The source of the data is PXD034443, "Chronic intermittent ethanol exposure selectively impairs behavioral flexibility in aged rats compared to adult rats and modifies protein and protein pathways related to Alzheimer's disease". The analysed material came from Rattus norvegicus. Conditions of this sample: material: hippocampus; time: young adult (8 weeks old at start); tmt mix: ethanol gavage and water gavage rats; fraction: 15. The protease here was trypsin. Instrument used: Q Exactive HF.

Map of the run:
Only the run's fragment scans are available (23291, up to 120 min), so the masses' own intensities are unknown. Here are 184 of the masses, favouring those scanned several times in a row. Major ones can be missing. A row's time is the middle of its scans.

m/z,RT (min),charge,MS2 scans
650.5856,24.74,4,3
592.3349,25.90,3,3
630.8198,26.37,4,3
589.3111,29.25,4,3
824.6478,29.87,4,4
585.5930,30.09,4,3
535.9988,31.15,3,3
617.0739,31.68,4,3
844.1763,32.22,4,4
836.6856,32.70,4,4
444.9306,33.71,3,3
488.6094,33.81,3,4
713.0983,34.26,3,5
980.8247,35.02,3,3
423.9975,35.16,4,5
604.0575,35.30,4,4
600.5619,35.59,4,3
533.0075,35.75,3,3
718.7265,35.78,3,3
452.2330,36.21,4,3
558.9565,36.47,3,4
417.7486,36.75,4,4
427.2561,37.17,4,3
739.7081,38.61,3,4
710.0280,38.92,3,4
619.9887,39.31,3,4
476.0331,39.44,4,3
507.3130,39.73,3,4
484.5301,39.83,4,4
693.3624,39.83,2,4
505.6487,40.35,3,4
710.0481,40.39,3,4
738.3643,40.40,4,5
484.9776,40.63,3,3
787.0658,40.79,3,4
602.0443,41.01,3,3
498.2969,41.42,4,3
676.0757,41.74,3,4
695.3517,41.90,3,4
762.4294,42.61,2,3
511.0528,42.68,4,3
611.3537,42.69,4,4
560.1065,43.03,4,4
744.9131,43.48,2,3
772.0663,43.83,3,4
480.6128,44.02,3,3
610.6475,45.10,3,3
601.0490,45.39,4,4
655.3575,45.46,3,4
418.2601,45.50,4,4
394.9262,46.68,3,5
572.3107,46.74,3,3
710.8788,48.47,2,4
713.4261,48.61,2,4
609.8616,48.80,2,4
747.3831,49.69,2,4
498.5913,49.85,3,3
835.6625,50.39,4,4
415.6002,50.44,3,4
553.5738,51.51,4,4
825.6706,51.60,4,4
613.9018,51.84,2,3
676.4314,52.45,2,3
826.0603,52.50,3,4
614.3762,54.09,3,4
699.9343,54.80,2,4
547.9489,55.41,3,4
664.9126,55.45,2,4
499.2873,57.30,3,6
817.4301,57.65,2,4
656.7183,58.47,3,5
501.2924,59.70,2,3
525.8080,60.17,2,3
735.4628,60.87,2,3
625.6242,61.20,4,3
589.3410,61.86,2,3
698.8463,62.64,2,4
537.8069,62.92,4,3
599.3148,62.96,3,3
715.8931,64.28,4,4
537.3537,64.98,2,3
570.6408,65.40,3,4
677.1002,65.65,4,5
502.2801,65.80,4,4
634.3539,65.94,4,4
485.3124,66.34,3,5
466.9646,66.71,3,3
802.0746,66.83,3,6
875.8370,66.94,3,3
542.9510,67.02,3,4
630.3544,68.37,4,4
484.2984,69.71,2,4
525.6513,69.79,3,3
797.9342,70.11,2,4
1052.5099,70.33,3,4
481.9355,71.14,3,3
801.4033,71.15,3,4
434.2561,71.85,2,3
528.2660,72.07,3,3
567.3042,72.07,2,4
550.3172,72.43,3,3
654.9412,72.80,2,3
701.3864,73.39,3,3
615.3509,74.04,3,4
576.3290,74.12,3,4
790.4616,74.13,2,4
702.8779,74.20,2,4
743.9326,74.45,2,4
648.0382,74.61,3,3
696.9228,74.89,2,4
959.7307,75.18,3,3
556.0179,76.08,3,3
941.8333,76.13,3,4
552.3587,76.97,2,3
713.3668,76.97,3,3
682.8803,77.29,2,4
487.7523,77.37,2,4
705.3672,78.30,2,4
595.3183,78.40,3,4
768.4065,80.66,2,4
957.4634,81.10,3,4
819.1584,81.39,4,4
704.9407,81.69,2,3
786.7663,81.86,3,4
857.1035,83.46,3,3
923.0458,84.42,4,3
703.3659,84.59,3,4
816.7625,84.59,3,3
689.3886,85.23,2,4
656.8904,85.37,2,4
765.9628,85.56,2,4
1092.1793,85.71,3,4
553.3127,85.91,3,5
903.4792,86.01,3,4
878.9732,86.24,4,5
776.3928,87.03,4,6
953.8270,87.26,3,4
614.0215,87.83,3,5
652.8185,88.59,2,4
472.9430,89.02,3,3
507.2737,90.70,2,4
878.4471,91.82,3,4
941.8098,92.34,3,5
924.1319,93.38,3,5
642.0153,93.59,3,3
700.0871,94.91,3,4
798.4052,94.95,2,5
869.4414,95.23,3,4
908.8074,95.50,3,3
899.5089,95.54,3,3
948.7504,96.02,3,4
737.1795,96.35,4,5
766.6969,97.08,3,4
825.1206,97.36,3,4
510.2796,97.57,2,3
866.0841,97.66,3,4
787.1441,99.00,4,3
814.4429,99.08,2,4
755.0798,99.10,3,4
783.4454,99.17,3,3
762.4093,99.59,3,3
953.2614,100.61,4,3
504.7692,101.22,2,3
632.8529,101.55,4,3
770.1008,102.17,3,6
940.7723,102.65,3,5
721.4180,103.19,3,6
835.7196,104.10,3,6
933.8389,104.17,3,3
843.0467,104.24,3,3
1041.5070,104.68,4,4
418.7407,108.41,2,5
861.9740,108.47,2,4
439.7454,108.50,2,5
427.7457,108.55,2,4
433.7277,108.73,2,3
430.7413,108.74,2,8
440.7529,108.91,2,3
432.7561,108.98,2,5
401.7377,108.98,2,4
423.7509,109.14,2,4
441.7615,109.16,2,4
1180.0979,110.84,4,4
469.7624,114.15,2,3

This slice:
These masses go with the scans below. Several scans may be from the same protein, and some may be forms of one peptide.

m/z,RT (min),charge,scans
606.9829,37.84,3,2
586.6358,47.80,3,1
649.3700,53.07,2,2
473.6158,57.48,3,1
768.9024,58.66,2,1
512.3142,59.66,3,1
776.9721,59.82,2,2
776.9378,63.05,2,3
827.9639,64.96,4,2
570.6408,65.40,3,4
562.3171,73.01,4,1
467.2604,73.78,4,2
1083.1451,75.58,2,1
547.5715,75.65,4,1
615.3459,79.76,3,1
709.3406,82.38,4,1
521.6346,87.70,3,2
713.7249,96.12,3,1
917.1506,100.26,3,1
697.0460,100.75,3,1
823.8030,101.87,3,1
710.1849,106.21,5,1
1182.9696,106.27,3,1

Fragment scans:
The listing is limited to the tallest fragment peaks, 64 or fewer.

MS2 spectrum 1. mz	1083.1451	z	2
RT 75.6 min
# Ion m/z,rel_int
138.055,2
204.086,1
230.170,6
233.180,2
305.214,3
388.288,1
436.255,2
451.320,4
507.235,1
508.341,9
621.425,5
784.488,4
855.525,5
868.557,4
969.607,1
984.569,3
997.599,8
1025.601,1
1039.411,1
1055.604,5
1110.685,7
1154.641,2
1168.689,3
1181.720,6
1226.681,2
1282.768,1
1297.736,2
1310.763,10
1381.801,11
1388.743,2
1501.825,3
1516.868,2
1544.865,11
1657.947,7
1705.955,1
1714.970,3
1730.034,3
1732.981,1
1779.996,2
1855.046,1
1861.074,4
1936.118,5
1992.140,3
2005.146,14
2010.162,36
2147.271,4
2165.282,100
What each peak is:
451.320 → y1
508.341 → y2
621.425 → y3
784.488 → y4
855.525 → y5
984.569 → y6
1055.604 → y7
1168.689 → y8
1297.736 → y9
1730.034 → y10
436.255 → b1
868.557 → b2
997.599 → b3
1110.685 → b4
1181.720 → b5
1310.763 → b6
1381.801 → b7
1544.865 → b8
1657.947 → b9
1714.970 → b10
969.607 → a3
1282.768 → a6
1516.868 → a8
2165.282 → precursor
305.214 → tag ion
Suggested sequence: [TMTpro]-MK[TMTpro]EIAEAYLGK[TMTpro]
Conf.: confident
Source protein: Heat shock cognate 71 kDa protein (Hspa8, P63018)

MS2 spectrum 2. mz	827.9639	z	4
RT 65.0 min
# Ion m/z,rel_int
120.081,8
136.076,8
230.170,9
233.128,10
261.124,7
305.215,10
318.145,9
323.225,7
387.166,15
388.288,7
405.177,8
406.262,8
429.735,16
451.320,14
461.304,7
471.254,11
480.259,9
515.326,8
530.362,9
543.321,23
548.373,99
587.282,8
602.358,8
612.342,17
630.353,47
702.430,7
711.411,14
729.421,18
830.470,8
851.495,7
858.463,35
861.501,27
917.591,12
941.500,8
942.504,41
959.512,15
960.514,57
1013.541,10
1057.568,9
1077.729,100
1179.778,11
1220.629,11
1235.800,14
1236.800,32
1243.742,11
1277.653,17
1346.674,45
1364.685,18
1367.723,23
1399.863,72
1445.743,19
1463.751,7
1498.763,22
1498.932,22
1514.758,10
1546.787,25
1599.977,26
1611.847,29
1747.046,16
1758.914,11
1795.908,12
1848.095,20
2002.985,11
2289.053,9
What each peak is:
451.320 → y1
548.373 → y2
1077.729 → y4
1235.800 → y6
406.262 → b1
543.321 → b2
630.353 → b3
729.421 → b4
858.463 → b5
429.735 → b5^2
959.512 → b6
480.259 → b6^2
530.362 → y2-18
612.342 → b3-18
711.411 → b4-18
941.500 → b6-18
471.254 → b6-18^2
515.326 → a2
602.358 → a3
830.470 → a5
318.145 → int. PYG
405.177 → int. PYGS
120.081 → imm(F)
136.076 → imm(Y)
305.215 → tag ion
Suggested sequence: [TMTpro]-THSVETPYGSVTFTVYGTPK[TMTpro]PK[TMTpro]
Conf.: fairly confident
Source protein: Protein NDRG2 (Ndrg2, Q8VBU2)

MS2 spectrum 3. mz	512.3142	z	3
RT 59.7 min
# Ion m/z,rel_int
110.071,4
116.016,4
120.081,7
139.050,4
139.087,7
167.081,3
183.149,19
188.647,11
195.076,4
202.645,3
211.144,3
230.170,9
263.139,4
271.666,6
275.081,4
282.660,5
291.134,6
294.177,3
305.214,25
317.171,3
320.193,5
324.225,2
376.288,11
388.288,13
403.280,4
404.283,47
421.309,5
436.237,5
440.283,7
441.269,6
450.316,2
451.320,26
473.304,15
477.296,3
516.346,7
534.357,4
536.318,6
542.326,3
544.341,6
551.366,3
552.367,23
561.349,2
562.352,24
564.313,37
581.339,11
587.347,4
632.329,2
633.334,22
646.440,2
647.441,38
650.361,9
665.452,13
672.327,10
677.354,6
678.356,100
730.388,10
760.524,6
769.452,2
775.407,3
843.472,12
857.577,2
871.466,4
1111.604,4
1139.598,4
What each peak is: nothing assigned
Suggested sequence: not identified

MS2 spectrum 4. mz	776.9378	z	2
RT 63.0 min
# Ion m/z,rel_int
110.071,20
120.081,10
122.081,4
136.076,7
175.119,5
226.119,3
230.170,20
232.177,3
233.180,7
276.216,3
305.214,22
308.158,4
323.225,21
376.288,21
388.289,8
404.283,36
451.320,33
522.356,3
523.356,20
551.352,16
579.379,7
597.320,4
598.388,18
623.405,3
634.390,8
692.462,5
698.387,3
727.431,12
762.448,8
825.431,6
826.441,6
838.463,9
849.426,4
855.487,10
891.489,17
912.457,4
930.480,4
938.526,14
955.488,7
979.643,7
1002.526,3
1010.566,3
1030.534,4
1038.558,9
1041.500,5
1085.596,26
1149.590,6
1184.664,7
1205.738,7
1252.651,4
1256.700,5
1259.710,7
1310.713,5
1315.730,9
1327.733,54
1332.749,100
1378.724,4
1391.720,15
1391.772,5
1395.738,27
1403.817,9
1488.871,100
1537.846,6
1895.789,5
What each peak is:
451.320 → y1
598.388 → y2
727.431 → y3
855.487 → y4
1002.526 → y5
1149.590 → y6
404.283 → b1
551.352 → b2
698.387 → b3
826.441 → b4
955.488 → b5
838.463 → y4-17
938.526 → y5-64
1085.596 → y6-64
634.390 → b3-64
762.448 → b4-64
891.489 → b5-64
1038.558 → b6-64
376.288 → a1
523.356 → a2
120.081 → imm(F)
305.214 → tag ion
Suggested sequence: [TMTpro]-VFM[Oxidation]QEFK[TMTpro]
Conf.: confident
Source protein: Actin-related protein 2/3 complex subunit 2 (Arpc2, P85970)

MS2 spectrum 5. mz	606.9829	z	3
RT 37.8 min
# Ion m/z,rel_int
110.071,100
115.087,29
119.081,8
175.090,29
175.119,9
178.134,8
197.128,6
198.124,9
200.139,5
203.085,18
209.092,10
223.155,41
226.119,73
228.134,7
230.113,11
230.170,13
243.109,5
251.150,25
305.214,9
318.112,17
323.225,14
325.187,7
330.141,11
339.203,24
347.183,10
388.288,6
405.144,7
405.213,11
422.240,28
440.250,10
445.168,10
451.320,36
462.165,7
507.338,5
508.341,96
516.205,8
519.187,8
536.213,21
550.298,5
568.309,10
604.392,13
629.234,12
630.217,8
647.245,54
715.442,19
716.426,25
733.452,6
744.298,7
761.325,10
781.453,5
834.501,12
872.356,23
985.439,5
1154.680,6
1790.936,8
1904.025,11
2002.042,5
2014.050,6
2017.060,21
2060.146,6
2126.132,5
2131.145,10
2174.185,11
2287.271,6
What each peak is:
451.320 → y1
508.341 → y2
733.452 → y4
834.501 → y5
203.085 → b2
318.112 → b3
405.144 → b4
462.165 → b5
519.187 → b6
647.245 → b7
744.298 → b8
872.356 → b9
985.439 → b10
715.442 → y4-18
716.426 → y4-17
1154.680 → y8-18
629.234 → b7-18
630.217 → b7-17
175.090 → a2
243.109 → int. GGQ
330.141 → int. SGGQ
339.203 → int. PQL
440.250 → int. PQLT
568.309 → int. PQLTQ
305.214 → tag ion
Suggested sequence: MADSGGQPQLTQPGK[TMTpro]
Conf.: confident
Source protein: Protein NDRG2 (Ndrg2, Q8VBU2)

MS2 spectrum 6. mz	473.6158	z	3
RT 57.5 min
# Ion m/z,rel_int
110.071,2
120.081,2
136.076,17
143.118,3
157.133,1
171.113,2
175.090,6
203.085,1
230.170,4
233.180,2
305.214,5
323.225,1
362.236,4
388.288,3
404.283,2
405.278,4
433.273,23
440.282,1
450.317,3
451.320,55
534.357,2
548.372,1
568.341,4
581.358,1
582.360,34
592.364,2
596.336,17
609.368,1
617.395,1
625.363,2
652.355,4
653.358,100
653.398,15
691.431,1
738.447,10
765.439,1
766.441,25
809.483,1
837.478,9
What each peak is:
451.320 → y1
582.360 → y2
653.398 → y3
362.236 → b1
433.273 → b2
596.336 → b3
653.358 → b4
766.441 → b5
837.478 → b6
405.278 → a2
568.341 → a3
625.363 → a4
738.447 → a5
809.483 → a6
143.118 → int. GL-28
171.113 → int. GL
175.090 → int. AM-28
203.085 → int. AM
136.076 → imm(Y)
305.214 → tag ion
Suggested sequence: [TMTpro]-GAYGLAMK[TMTpro]
Conf.: confident
Source protein: Tensin 1 (Tns1, A0A8I6A656)

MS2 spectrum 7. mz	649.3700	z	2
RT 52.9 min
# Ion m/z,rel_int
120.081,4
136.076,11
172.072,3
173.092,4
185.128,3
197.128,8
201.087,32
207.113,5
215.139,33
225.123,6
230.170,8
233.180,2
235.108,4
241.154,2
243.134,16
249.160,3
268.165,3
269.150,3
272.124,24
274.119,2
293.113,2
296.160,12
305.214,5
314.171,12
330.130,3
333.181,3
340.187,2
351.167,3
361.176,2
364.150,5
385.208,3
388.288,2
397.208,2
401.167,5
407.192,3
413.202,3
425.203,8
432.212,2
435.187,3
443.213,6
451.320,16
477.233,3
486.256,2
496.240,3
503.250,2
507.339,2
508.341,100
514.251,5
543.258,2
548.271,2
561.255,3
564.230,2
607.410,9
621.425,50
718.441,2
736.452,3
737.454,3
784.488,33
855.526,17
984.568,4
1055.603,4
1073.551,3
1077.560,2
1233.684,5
Relative to scan 1, the neutral mass is about 867.55 Da lighter. Recurring here: that scan's y1, y2, y3, y4, y5, y6 and y7. Moved by the same mass: that scan's b4 to 243.134 (b2 here), b5 to 314.171 (b3 here), b6 to 443.213 (b4 here), b7 to 514.251 (b5 here).
What each peak is:
451.320 → y1
508.341 → y2
621.425 → y3
784.488 → y4
855.526 → y5
984.568 → y6
1055.603 → y7
243.134 → b2
314.171 → b3
443.213 → b4
514.251 → b5
225.123 → b2-18
296.160 → b3-18
425.203 → b4-18
496.240 → b5-18
215.139 → a2
486.256 → a5
173.092 → int. AE-28
185.128 → int. IA
201.087 → int. AE
207.113 → int. AY-28
235.108 → int. AY
272.124 → int. AEA
364.150 → int. EAY
385.208 → int. IAEA
435.187 → int. AEAY
477.233 → int. EAYL
136.076 → imm(Y)
305.214 → tag ion
Suggested sequence: EIAEAYLGK[TMTpro]
Conf.: confident
Source protein: Heat shock cognate 71 kDa protein (Hspa8, P63018)

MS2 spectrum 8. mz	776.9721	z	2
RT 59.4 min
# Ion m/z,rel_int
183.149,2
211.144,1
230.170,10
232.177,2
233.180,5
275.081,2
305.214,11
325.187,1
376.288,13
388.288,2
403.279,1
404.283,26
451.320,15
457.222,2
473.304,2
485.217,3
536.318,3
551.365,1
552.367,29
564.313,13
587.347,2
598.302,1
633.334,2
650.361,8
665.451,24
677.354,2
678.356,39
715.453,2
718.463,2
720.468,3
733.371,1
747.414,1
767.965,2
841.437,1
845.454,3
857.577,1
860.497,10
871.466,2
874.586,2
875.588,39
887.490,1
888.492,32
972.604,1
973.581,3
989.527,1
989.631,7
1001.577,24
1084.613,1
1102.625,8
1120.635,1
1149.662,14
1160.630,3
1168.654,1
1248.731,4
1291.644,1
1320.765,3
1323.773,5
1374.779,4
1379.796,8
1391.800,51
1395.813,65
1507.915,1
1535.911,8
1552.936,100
What each peak is:
451.320 → y1
552.367 → y2
665.451 → y3
875.588 → y5
989.631 → y6
1149.662 → y7
404.283 → b1
564.313 → b2
678.356 → b3
888.492 → b5
1001.577 → b6
1102.625 → b7
857.577 → y5-18
972.604 → y6-17
871.466 → b5-17
1084.613 → b7-18
376.288 → a1
536.318 → a2
650.361 → a3
860.497 → a5
973.581 → a6
767.965 → precursor-18^2
1552.936 → precursor
183.149 → int. PI-28
211.144 → int. PI
275.081 → int. C[Carbamidomethyl]N
325.187 → int. NPI
485.217 → int. C[Carbamidomethyl]NPI
305.214 → tag ion
Suggested sequence: [TMTpro]-VC[Carbamidomethyl]NPIITK[TMTpro]
Conf.: confident
Source protein: Heat shock cognate 71 kDa protein (Hspa8, P63018)

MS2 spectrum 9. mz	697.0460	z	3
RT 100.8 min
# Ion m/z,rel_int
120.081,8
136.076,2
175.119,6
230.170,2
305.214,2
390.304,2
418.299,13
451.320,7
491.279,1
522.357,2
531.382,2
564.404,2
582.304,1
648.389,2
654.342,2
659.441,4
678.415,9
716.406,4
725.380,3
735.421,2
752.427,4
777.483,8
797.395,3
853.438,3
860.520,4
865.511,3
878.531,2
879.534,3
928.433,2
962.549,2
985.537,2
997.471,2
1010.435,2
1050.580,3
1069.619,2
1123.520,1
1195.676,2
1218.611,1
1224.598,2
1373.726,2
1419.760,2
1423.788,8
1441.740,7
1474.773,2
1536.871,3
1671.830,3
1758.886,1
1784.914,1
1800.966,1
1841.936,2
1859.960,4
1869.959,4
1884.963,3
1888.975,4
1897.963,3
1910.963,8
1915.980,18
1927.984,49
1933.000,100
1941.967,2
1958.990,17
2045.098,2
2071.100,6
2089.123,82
What each peak is:
175.119 → y1
716.406 → y6
1441.740 → y12
1671.830 → y14
418.299 → b1
648.389 → b3
735.421 → b4
962.549 → b6
1373.726 → b9
1474.773 → b10
1800.966 → b13
997.471 → y8-17
1224.598 → y10-17
390.304 → a1
2089.123 → precursor
120.081 → imm(F)
305.214 → tag ion
Suggested sequence: [TMTpro]-LTESLNIFETIVNNR with a sodium ion in place of a proton (+21.982 Da) (unlocalised)
Conf.: tentative
Source protein: Guanine nucleotide-binding protein subunit alpha-13 (Gna13, Q6Q7Y5), if the peptide is right

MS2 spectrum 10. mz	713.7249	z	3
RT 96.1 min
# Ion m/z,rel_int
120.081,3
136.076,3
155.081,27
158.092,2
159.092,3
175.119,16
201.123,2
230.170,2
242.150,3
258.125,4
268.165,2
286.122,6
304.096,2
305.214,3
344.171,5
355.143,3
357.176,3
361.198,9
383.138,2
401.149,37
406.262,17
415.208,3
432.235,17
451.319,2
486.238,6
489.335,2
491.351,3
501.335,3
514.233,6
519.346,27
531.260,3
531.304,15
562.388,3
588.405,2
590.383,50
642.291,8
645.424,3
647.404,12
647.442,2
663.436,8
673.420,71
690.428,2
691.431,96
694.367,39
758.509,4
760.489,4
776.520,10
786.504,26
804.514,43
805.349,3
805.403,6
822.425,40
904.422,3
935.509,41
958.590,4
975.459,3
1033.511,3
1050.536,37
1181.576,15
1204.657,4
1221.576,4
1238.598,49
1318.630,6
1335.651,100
What each peak is:
175.119 → y1
361.198 → y2
432.235 → y3
531.304 → y4
694.367 → y5
822.425 → y6
935.509 → y7
1050.536 → y8
1181.576 → y9
1238.598 → y10
1335.651 → y11
406.262 → b1
519.346 → b2
590.383 → b3
691.431 → b4
804.514 → b5
958.590 → b7
1204.657 → b9
158.092 → y1-17
344.171 → y2-17
415.208 → y3-17
805.403 → y6-17
1033.511 → y8-17
1221.576 → y10-17
1318.630 → y11-17
501.335 → b2-18
673.420 → b4-18
786.504 → b5-18
491.351 → a2
562.388 → a3
663.436 → a4
776.520 → a5
155.081 → int. PG
242.150 → int. LQ
258.125 → int. AW
268.165 → int. LPG
286.122 → int. PGM
304.096 → int. GMD
357.176 → int. DLQ
401.149 → int. PGMD
514.233 → int. PGMDL
642.291 → int. PGMDLQ
136.076 → imm(Y)
159.092 → imm(W)
305.214 → tag ion
Suggested sequence: [TMTpro]-TLATLPGMDLQYVAWR
Conf.: confident
Source protein: Protein O-linked-mannose beta-1,4-N-acetylglucosaminyltransferase 2 (Pomgnt2, Q5NDF0)

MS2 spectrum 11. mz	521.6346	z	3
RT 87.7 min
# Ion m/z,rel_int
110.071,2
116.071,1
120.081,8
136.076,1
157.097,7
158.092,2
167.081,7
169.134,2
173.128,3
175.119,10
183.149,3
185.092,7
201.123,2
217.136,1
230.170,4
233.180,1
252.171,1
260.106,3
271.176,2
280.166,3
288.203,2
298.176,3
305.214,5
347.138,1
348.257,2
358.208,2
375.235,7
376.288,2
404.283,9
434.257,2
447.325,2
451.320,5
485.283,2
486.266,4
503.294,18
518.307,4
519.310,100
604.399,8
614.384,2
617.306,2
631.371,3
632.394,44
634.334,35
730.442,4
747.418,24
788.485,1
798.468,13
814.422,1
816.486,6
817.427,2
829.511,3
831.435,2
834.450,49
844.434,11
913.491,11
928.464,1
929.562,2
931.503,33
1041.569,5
What each peak is:
175.119 → y1
288.203 → y2
375.235 → y3
503.294 → y4
634.334 → y5
747.418 → y6
834.450 → y7
931.503 → y8
404.283 → b1
519.310 → b2
632.394 → b3
816.486 → b5
929.562 → b6
158.092 → y1-17
271.176 → y2-17
358.208 → y3-17
485.283 → y4-18
486.266 → y4-17
617.306 → y5-17
817.427 → y7-17
913.491 → y8-18
614.384 → b3-18
798.468 → b5-18
376.288 → a1
604.399 → a3
788.485 → a5
157.097 → int. PS-28
167.081 → int. PS-18
173.128 → int. SL-28
185.092 → int. PS
201.123 → int. SL
260.106 → int. MQ
280.166 → int. IPS-18
298.176 → int. IPS
347.138 → int. MQS
305.214 → tag ion
Suggested sequence: [TMTpro]-VDIPSLMQSIR
Conf.: confident
Source protein: Protein O-linked-mannose beta-1,4-N-acetylglucosaminyltransferase 2 (Pomgnt2, Q5NDF0)

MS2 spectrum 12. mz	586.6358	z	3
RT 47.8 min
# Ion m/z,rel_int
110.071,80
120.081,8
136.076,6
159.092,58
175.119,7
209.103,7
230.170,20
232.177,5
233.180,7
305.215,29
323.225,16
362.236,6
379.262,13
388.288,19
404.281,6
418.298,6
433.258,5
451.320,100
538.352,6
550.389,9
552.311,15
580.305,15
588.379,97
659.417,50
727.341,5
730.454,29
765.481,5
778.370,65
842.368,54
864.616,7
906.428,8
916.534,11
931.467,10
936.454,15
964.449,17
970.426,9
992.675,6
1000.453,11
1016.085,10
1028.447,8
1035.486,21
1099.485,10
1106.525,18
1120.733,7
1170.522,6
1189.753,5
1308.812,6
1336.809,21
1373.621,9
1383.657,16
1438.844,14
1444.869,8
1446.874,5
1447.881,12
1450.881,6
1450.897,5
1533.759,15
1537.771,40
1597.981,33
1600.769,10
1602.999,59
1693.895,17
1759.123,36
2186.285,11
What each peak is:
451.320 → y1
588.379 → y2
659.417 → y3
730.454 → y4
916.534 → y5
362.236 → b1
580.305 → b2
727.341 → b3
842.368 → b4
1028.447 → b5
1099.485 → b6
1170.522 → b7
778.370 → b4-64
964.449 → b5-64
1035.486 → b6-64
1106.525 → b7-64
552.311 → a2
1000.453 → a5
209.103 → int. AH
110.071 → imm(H)
159.092 → imm(W)
305.215 → tag ion
Suggested sequence: [TMTpro]-GW[Dioxidation]M[Oxidation]DWAAHK[TMTpro]
Conf.: fairly confident
Source protein: Protein NDRG2 (Ndrg2, Q8VBU2)

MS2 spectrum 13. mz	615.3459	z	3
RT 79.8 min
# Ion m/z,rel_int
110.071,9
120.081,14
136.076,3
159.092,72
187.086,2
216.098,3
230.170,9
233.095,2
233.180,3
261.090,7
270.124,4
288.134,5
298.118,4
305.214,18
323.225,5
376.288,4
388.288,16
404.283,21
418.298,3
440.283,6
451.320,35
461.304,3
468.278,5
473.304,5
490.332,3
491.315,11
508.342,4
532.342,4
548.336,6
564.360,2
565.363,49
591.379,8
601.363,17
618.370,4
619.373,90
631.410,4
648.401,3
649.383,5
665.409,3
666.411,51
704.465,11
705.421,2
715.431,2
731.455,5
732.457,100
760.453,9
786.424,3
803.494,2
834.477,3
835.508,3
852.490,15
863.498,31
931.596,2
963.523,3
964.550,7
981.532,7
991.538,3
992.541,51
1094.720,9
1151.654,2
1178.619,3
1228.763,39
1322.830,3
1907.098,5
What each peak is:
451.320 → y1
565.363 → y2
666.411 → y3
852.490 → y4
981.532 → y5
404.283 → b1
491.315 → b2
619.373 → b3
732.457 → b4
863.498 → b5
992.541 → b6
1178.619 → b7
548.336 → y2-17
648.401 → y3-18
649.383 → y3-17
834.477 → y4-18
963.523 → y5-18
473.304 → b2-18
601.363 → b3-18
715.431 → b4-17
376.288 → a1
591.379 → a3
704.465 → a4
835.508 → a5
964.550 → a6
216.098 → int. SQ
233.095 → int. ME-28
261.090 → int. ME
270.124 → int. WT-18
288.134 → int. WT
159.092 → imm(W)
305.214 → tag ion
Suggested sequence: [TMTpro]-VSQLMEWTNK[TMTpro]
Conf.: confident
Source protein: Dolichyl-diphosphooligosaccharide--protein glycosyltransferase subunit MAGT1 (rCG_38031, A6IV36)

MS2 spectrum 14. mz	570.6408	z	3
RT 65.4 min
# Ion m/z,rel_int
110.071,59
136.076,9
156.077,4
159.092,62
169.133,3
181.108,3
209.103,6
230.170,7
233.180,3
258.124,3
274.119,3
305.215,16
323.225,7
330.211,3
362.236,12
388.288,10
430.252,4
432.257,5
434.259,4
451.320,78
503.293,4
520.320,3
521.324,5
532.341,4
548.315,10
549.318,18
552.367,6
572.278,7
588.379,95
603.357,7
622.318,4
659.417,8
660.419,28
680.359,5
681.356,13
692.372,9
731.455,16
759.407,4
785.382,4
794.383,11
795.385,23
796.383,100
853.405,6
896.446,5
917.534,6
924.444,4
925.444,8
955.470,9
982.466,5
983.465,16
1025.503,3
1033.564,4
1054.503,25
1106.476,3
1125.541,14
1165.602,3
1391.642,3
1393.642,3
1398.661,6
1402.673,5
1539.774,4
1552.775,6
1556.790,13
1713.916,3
Compared with scan 12, this peptide measures about 47.98 Da lighter. Shared peaks include that scan's b1, y1, y2 and y3. Moved by the same mass: that scan's b4 to 794.383.
What each peak is:
451.320 → y1
588.379 → y2
659.417 → y3
330.211 → y3^2
362.236 → b1
548.315 → b2
794.383 → b4
520.320 → a2
181.108 → int. AH-28
209.103 → int. AH
258.124 → int. WA
110.071 → imm(H)
159.092 → imm(W)
305.215 → tag ion
Suggested sequence: [TMTpro]-GWMDWAAHK[TMTpro]
Conf.: confident
Source protein: Protein NDRG2 (Ndrg2, Q8VBU2)

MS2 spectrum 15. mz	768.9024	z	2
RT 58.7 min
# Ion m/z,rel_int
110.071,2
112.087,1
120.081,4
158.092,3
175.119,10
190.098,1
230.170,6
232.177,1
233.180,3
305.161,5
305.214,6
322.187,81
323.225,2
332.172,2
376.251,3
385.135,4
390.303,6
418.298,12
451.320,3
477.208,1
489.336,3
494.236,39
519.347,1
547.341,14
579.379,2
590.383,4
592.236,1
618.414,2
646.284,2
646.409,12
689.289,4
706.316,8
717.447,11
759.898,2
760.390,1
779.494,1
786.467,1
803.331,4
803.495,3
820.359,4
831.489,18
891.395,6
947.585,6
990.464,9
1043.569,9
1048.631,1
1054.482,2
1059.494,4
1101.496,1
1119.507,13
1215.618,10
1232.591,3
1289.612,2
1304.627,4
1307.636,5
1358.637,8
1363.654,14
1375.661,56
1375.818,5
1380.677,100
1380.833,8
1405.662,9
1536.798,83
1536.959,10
What each peak is:
175.119 → y1
322.187 → y2
494.236 → y4
706.316 → y6
820.359 → y7
891.395 → y8
990.464 → y9
1119.507 → y10
418.298 → b1
547.341 → b2
646.409 → b3
717.447 → b4
831.489 → b5
1043.569 → b7
1215.618 → b9
158.092 → y1-17
305.161 → y2-17
477.208 → y4-17
592.236 → y5-17
689.289 → y6-17
803.331 → y7-17
1101.496 → y10-18
390.303 → a1
519.347 → a2
618.414 → a3
803.495 → a5
759.898 → precursor-18^2
760.390 → precursor-17^2
1536.798 → precursor
385.135 → int. PDGD
112.087 → imm(R-17)
120.081 → imm(F)
305.214 → tag ion
Suggested sequence: [TMTpro]-IEVANPDGDFR
Conf.: confident
Source protein: Sortilin-related receptor (Sorl1, P0DSP1)

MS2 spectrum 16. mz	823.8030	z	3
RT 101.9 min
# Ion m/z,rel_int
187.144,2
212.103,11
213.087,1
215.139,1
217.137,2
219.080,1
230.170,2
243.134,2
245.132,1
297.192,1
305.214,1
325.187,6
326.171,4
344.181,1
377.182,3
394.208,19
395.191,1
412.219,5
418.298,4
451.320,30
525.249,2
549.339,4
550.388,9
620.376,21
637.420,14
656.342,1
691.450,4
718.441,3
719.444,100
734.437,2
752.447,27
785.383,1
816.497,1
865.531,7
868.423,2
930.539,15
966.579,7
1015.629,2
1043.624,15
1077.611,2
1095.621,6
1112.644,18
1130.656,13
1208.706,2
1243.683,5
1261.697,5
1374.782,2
What each peak is:
451.320 → y1
550.388 → y2
637.420 → y3
752.447 → y4
865.531 → y5
966.579 → y6
1095.621 → y7
1208.706 → y8
418.298 → b1
549.339 → b2
620.376 → b3
719.444 → b4
816.497 → b5
930.539 → b6
1043.624 → b7
1130.656 → b8
1261.697 → b9
1374.782 → b10
734.437 → y4-18
1077.611 → y7-18
1112.644 → b8-18
1243.683 → b9-18
691.450 → a4
1015.629 → a7
187.144 → int. TI-28
212.103 → int. PN
215.139 → int. TI
217.137 → int. ML-28
219.080 → int. SM
243.134 → int. LE
245.132 → int. ML
325.187 → int. PNL
326.171 → int. LET-18
344.181 → int. LET
412.219 → int. PNLS
656.342 → int. PNLSML
305.214 → tag ion
Suggested sequence: [TMTpro]-LMAVPNLSMLETIDSVK[TMTpro]
Conf.: confident
Source protein: Pyridoxal phosphate homeostasis protein (Plpbp, A0ABK0LN13)

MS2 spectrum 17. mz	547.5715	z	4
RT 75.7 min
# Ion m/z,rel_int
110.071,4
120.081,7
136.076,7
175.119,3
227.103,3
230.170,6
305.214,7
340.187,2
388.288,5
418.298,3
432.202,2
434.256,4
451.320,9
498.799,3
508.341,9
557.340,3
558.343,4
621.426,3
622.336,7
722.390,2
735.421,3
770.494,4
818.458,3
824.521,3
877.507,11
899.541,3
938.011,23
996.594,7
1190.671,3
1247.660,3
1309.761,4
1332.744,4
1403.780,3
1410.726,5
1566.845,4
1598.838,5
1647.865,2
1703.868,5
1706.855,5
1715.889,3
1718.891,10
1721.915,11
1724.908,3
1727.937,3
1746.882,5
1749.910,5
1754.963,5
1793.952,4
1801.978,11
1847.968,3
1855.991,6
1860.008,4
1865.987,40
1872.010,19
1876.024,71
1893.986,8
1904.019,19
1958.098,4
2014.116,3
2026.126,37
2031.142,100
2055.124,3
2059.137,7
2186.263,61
What each peak is:
451.320 → y1
508.341 → y2
621.426 → y3
1190.671 → y8
1332.744 → b6
1403.780 → b7
1566.845 → b8
136.076 → imm(Y)
305.214 → tag ion
Suggested sequence: [TMTpro]-MK[TMTpro]EIAEAYLGK[TMTpro] with a sodium ion in place of a proton (+21.982 Da); the site is not settled
Conf.: tentative
Source protein: Heat shock cognate 71 kDa protein (Hspa8, P63018), if the peptide is right

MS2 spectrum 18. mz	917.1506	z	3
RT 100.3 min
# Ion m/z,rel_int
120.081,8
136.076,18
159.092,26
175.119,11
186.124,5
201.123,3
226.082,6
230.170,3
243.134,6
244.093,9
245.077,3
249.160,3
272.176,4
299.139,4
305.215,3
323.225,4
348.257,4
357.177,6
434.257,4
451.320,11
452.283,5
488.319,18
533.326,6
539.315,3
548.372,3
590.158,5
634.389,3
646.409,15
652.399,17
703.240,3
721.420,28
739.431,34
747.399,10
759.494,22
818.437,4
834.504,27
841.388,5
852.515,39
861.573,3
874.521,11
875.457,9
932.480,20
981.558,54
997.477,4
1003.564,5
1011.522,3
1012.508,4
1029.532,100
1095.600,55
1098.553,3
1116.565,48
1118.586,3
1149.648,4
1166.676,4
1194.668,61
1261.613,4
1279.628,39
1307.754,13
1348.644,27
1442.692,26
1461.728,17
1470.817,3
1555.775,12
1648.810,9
What each peak is:
175.119 → y1
488.319 → y4
747.399 → y7
818.437 → y8
875.457 → y9
932.480 → y10
1029.532 → y11
1116.565 → y12
1279.628 → y13
1442.692 → y14
1555.775 → y15
452.283 → b1
539.315 → b2
652.399 → b3
739.431 → b4
852.515 → b5
981.558 → b6
1095.600 → b7
1194.668 → b8
1307.754 → b9
1470.817 → b10
1011.522 → y11-18
1012.508 → y11-17
1098.553 → y12-18
1261.613 → y13-18
634.389 → b3-18
721.420 → b4-18
834.504 → b5-18
1166.676 → a8
201.123 → int. SL
226.082 → int. EN-18
243.134 → int. LE
244.093 → int. EN
357.177 → int. LEN
120.081 → imm(F)
136.076 → imm(Y)
305.215 → tag ion
Suggested sequence: [TMTpro]-FSLSLENVLYYSPGGAGSDTLVR
Conf.: confident
Source protein: Sortilin-related receptor (Sorl1, P0DSP1)

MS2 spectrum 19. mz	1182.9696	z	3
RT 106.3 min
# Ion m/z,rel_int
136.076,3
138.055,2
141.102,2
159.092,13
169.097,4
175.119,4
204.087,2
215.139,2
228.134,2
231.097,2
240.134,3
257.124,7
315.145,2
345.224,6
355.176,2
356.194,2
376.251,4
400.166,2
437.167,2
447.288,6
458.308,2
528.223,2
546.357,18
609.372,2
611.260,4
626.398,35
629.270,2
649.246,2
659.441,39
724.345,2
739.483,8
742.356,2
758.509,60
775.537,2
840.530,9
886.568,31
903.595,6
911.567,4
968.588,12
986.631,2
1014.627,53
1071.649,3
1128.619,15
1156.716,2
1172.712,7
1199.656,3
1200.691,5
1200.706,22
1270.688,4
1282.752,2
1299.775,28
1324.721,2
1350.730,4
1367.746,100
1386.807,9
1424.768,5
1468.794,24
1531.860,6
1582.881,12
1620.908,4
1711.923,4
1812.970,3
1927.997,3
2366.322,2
What each peak is:
175.119 → y1
345.224 → y3
458.308 → y4
626.398 → y6
739.483 → y7
840.530 → y8
911.567 → y9
968.588 → y10
1128.619 → y11
1199.656 → y12
1270.688 → y13
1367.746 → y14
1468.794 → y15
376.251 → b1
447.288 → b2
546.357 → b3
659.441 → b4
758.509 → b5
886.568 → b6
1014.627 → b7
1200.706 → b8
1299.775 → b9
1386.807 → b10
1620.908 → b12
609.372 → y6-17
1350.730 → y14-17
1282.752 → b9-17
1531.860 → b11-18
986.631 → a7
1172.712 → a8
141.102 → int. PA-28
169.097 → int. PA
215.139 → int. LT
228.134 → int. VQ
231.097 → int. TE
240.134 → int. PAA
257.124 → int. QQ
315.145 → int. QW
356.194 → int. VQQ
400.166 → int. PAAC[Carbamidomethyl]
437.167 → int. SYAD
528.223 → int. PAAC[Carbamidomethyl]GA
136.076 → imm(Y)
159.092 → imm(W)
Suggested sequence: [TMTpro]-AAVLVQQWVSYADTELTPAAC[Carbamidomethyl]GATLPALGLR
Conf.: confident
Source protein: Valine--tRNA ligase (Vars1, Q04462)

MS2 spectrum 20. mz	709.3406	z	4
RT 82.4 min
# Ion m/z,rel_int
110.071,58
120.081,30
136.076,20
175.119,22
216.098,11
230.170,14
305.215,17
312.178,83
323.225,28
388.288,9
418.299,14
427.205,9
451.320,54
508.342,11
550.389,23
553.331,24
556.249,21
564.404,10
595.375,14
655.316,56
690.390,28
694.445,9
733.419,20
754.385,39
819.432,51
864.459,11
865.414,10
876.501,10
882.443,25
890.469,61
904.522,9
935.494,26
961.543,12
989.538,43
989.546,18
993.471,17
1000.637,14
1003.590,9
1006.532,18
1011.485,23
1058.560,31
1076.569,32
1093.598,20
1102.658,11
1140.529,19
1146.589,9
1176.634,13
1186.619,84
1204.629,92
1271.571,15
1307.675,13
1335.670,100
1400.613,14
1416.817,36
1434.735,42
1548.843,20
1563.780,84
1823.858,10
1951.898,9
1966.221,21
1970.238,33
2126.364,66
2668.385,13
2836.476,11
What each peak is:
175.119 → y1
312.178 → y2
427.205 → y3
556.249 → y4
655.316 → y5
754.385 → y6
882.443 → y7
1011.485 → y8
1140.529 → y9
1271.571 → y10
1400.613 → y11
553.331 → b2
690.390 → b3
819.432 → b4
890.469 → b5
989.538 → b6
1076.569 → b7
1204.629 → b8
1335.670 → b9
1434.735 → b10
1563.780 → b11
1823.858 → b13
865.414 → y7-17
993.471 → y8-18
1058.560 → b7-18
1186.619 → b8-18
961.543 → a6
1176.634 → a8
1307.675 → a9
216.098 → int. SQ
110.071 → imm(H)
120.081 → imm(F)
305.215 → tag ion
Suggested sequence: [TMTpro]-TFHEAVSQMVEMEEQVVEDHR
Conf.: confident
Source protein: Kinesin-like protein KIF2A (Kif2a, Q9WV63)

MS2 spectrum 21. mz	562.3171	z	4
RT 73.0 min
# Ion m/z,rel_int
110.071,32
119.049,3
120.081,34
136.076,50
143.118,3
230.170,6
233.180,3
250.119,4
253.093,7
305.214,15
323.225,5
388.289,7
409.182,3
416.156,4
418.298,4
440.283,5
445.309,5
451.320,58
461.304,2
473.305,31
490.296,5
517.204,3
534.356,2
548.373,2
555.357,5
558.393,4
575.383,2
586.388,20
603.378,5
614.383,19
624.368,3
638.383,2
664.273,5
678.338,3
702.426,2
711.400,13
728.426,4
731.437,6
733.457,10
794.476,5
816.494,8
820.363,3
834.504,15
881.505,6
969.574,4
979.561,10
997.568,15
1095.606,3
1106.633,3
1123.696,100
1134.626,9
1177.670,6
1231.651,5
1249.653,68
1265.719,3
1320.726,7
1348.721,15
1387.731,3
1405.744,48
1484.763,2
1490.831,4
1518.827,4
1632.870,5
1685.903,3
What each peak is:
451.320 → y1
614.383 → y2
728.426 → y3
473.305 → b2
586.388 → b3
733.457 → b4
834.504 → b5
997.568 → b6
1134.626 → b7
1249.653 → b8
1348.721 → b9
1405.744 → b10
1518.827 → b11
1632.870 → b12
711.400 → y3-17
881.505 → y5-17
1095.606 → y7-17
816.494 → b5-18
979.561 → b6-18
1231.651 → b8-18
1387.731 → b10-18
445.309 → a2
558.393 → a3
969.574 → a6
1106.633 → a7
1320.726 → a9
1490.831 → a11
253.093 → int. HD
409.182 → int. HDVG
416.156 → int. YHD
517.204 → int. TYHD
110.071 → imm(H)
120.081 → imm(F)
136.076 → imm(Y)
305.214 → tag ion
Suggested sequence: [TMTpro]-PAIFTYHDVGLNYK[TMTpro]
Conf.: confident
Source protein: Protein NDRG2 (Ndrg2, Q8VBU2)

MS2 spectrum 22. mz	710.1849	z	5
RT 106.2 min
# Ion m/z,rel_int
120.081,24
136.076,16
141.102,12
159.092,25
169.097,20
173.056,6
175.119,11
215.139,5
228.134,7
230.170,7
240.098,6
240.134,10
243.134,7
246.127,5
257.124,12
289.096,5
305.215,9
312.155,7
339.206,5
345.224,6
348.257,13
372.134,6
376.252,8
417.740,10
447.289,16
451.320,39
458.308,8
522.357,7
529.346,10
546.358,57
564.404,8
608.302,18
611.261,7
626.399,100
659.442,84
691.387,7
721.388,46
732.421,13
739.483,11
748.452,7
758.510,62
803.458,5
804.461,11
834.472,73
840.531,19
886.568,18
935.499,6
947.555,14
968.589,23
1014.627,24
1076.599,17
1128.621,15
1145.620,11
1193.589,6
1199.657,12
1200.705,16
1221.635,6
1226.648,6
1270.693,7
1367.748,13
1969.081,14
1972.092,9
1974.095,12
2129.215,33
The same neutral mass as scan 19, at another charge and at about the same time. Recurring here: scan 19's y6, y7, y8, y10, y11, y12, y13 and y14.
What each peak is:
175.119 → y1
345.224 → y3
458.308 → y4
529.346 → y5
626.399 → y6
739.483 → y7
840.531 → y8
968.589 → y10
1128.621 → y11
1199.657 → y12
1270.693 → y13
1367.748 → y14
376.252 → b1
447.289 → b2
546.358 → b3
659.442 → b4
758.510 → b5
886.568 → b6
1014.627 → b7
1200.705 → b8
348.257 → a1
141.102 → int. PA-28
169.097 → int. PA
215.139 → int. LT
228.134 → int. VQ
240.134 → int. PAA
243.134 → int. EL
257.124 → int. QQ
289.096 → int. AC[Carbamidomethyl]G
339.206 → int. PALG
136.076 → imm(Y)
159.092 → imm(W)
305.215 → tag ion
Suggested sequence: [TMTpro]-AAVLVQQWVSYADTELTPAAC[Carbamidomethyl]GATLPALGLR
Conf.: confident
Source protein: Valine--tRNA ligase (Vars1, Q04462)

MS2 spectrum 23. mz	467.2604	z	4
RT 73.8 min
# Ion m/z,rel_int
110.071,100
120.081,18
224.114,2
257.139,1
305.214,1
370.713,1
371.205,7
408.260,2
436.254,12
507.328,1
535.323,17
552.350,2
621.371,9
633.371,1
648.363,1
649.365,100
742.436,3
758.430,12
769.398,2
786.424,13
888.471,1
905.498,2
What each peak is:
436.254 → b1
535.323 → b2
649.365 → b3
786.424 → b4
769.398 → b4-17
408.260 → a1
507.328 → a2
621.371 → a3
758.430 → a4
110.071 → imm(H)
120.081 → imm(F)
305.214 → tag ion
Suggested sequence: [TMTpro]-MVNHFIAEFK[TMTpro] and a sodium ion in place of a proton (+21.982 Da), position not fixed by the fragments
Conf.: tentative
Source protein: Heat shock cognate 71 kDa protein (Hspa8, P63018), if the peptide is right

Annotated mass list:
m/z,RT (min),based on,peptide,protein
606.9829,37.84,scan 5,MADSGGQPQLTQPGK[TMTpro],Ndrg2
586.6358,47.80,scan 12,[TMTpro]-GW[Dioxidation]M[Oxidation]DWAAHK[TMTpro],Ndrg2
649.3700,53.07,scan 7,EIAEAYLGK[TMTpro],Hspa8
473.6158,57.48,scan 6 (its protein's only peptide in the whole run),[TMTpro]-GAYGLAMK[TMTpro],Tns1 (rests on one peptide)
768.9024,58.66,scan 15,[TMTpro]-IEVANPDGDFR,Sorl1
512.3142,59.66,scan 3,not assigned,-
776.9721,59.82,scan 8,[TMTpro]-VC[Carbamidomethyl]NPIITK[TMTpro],Hspa8
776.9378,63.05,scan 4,[TMTpro]-VFM[Oxidation]QEFK[TMTpro],Arpc2
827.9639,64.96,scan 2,[TMTpro]-THSVETPYGSVTFTVYGTPK[TMTpro]PK[TMTpro],Ndrg2
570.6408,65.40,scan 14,[TMTpro]-GWMDWAAHK[TMTpro],Ndrg2
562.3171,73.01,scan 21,[TMTpro]-PAIFTYHDVGLNYK[TMTpro],Ndrg2
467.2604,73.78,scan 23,[TMTpro]-MVNHFIAEFK[TMTpro] with a sodium ion in place of a proton (+21.982 Da) (unlocalised) (only a guess),"Hspa8, if the peptide is right"
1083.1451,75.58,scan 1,[TMTpro]-MK[TMTpro]EIAEAYLGK[TMTpro],Hspa8
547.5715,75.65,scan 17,[TMTpro]-MK[TMTpro]EIAEAYLGK[TMTpro] + a sodium ion in place of a proton (+21.982 Da) (site open) (only a guess),"Hspa8, if the peptide is right"
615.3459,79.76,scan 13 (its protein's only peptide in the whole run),[TMTpro]-VSQLMEWTNK[TMTpro],Dolichyl-diphosphooligosaccharide--protein glycosyltransferase subunit MAGT1 (A6IV36) (rests on one peptide)
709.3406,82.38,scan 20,[TMTpro]-TFHEAVSQMVEMEEQVVEDHR,Kif2a
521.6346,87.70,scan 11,[TMTpro]-VDIPSLMQSIR,Pomgnt2
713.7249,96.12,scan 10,[TMTpro]-TLATLPGMDLQYVAWR,Pomgnt2
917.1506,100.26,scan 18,[TMTpro]-FSLSLENVLYYSPGGAGSDTLVR,Sorl1
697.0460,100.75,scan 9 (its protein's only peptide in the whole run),[TMTpro]-LTESLNIFETIVNNR with a sodium ion in place of a proton (+21.982 Da) (unlocalised) (only a guess),"Gna13, if the peptide is right (rests on one peptide)"
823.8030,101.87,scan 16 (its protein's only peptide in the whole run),[TMTpro]-LMAVPNLSMLETIDSVK[TMTpro],Plpbp (rests on one peptide)
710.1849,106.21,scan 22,[TMTpro]-AAVLVQQWVSYADTELTPAAC[Carbamidomethyl]GATLPALGLR,Vars1
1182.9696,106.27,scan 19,[TMTpro]-AAVLVQQWVSYADTELTPAAC[Carbamidomethyl]GATLPALGLR,Vars1

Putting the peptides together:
- Scans 1, 7 and 8: 3 peptides of Heat shock cognate 71 kDa protein (Hspa8, P63018). These scans cover residues 127-137 and 602-609 of its 646 residues. Scans 17 and 23 may belong here too.
- Scans 2, 5, 12, 14 and 21: 4 peptides of Protein NDRG2 (Ndrg2, Q8VBU2). These scans cover residues 40-61, 63-76, 177-185 and 288-302 of its 371 residues.
- Scans 10 and 11: 2 peptides of Protein O-linked-mannose beta-1,4-N-acetylglucosaminyltransferase 2 (Pomgnt2, Q5NDF0). These scans cover residues 379-394 and 452-462 of its 580 residues.
- Scans 15 and 18: 2 peptides of Sortilin-related receptor (Sorl1, P0DSP1). These scans cover residues 382-404 and 856-866 of its 2215 residues.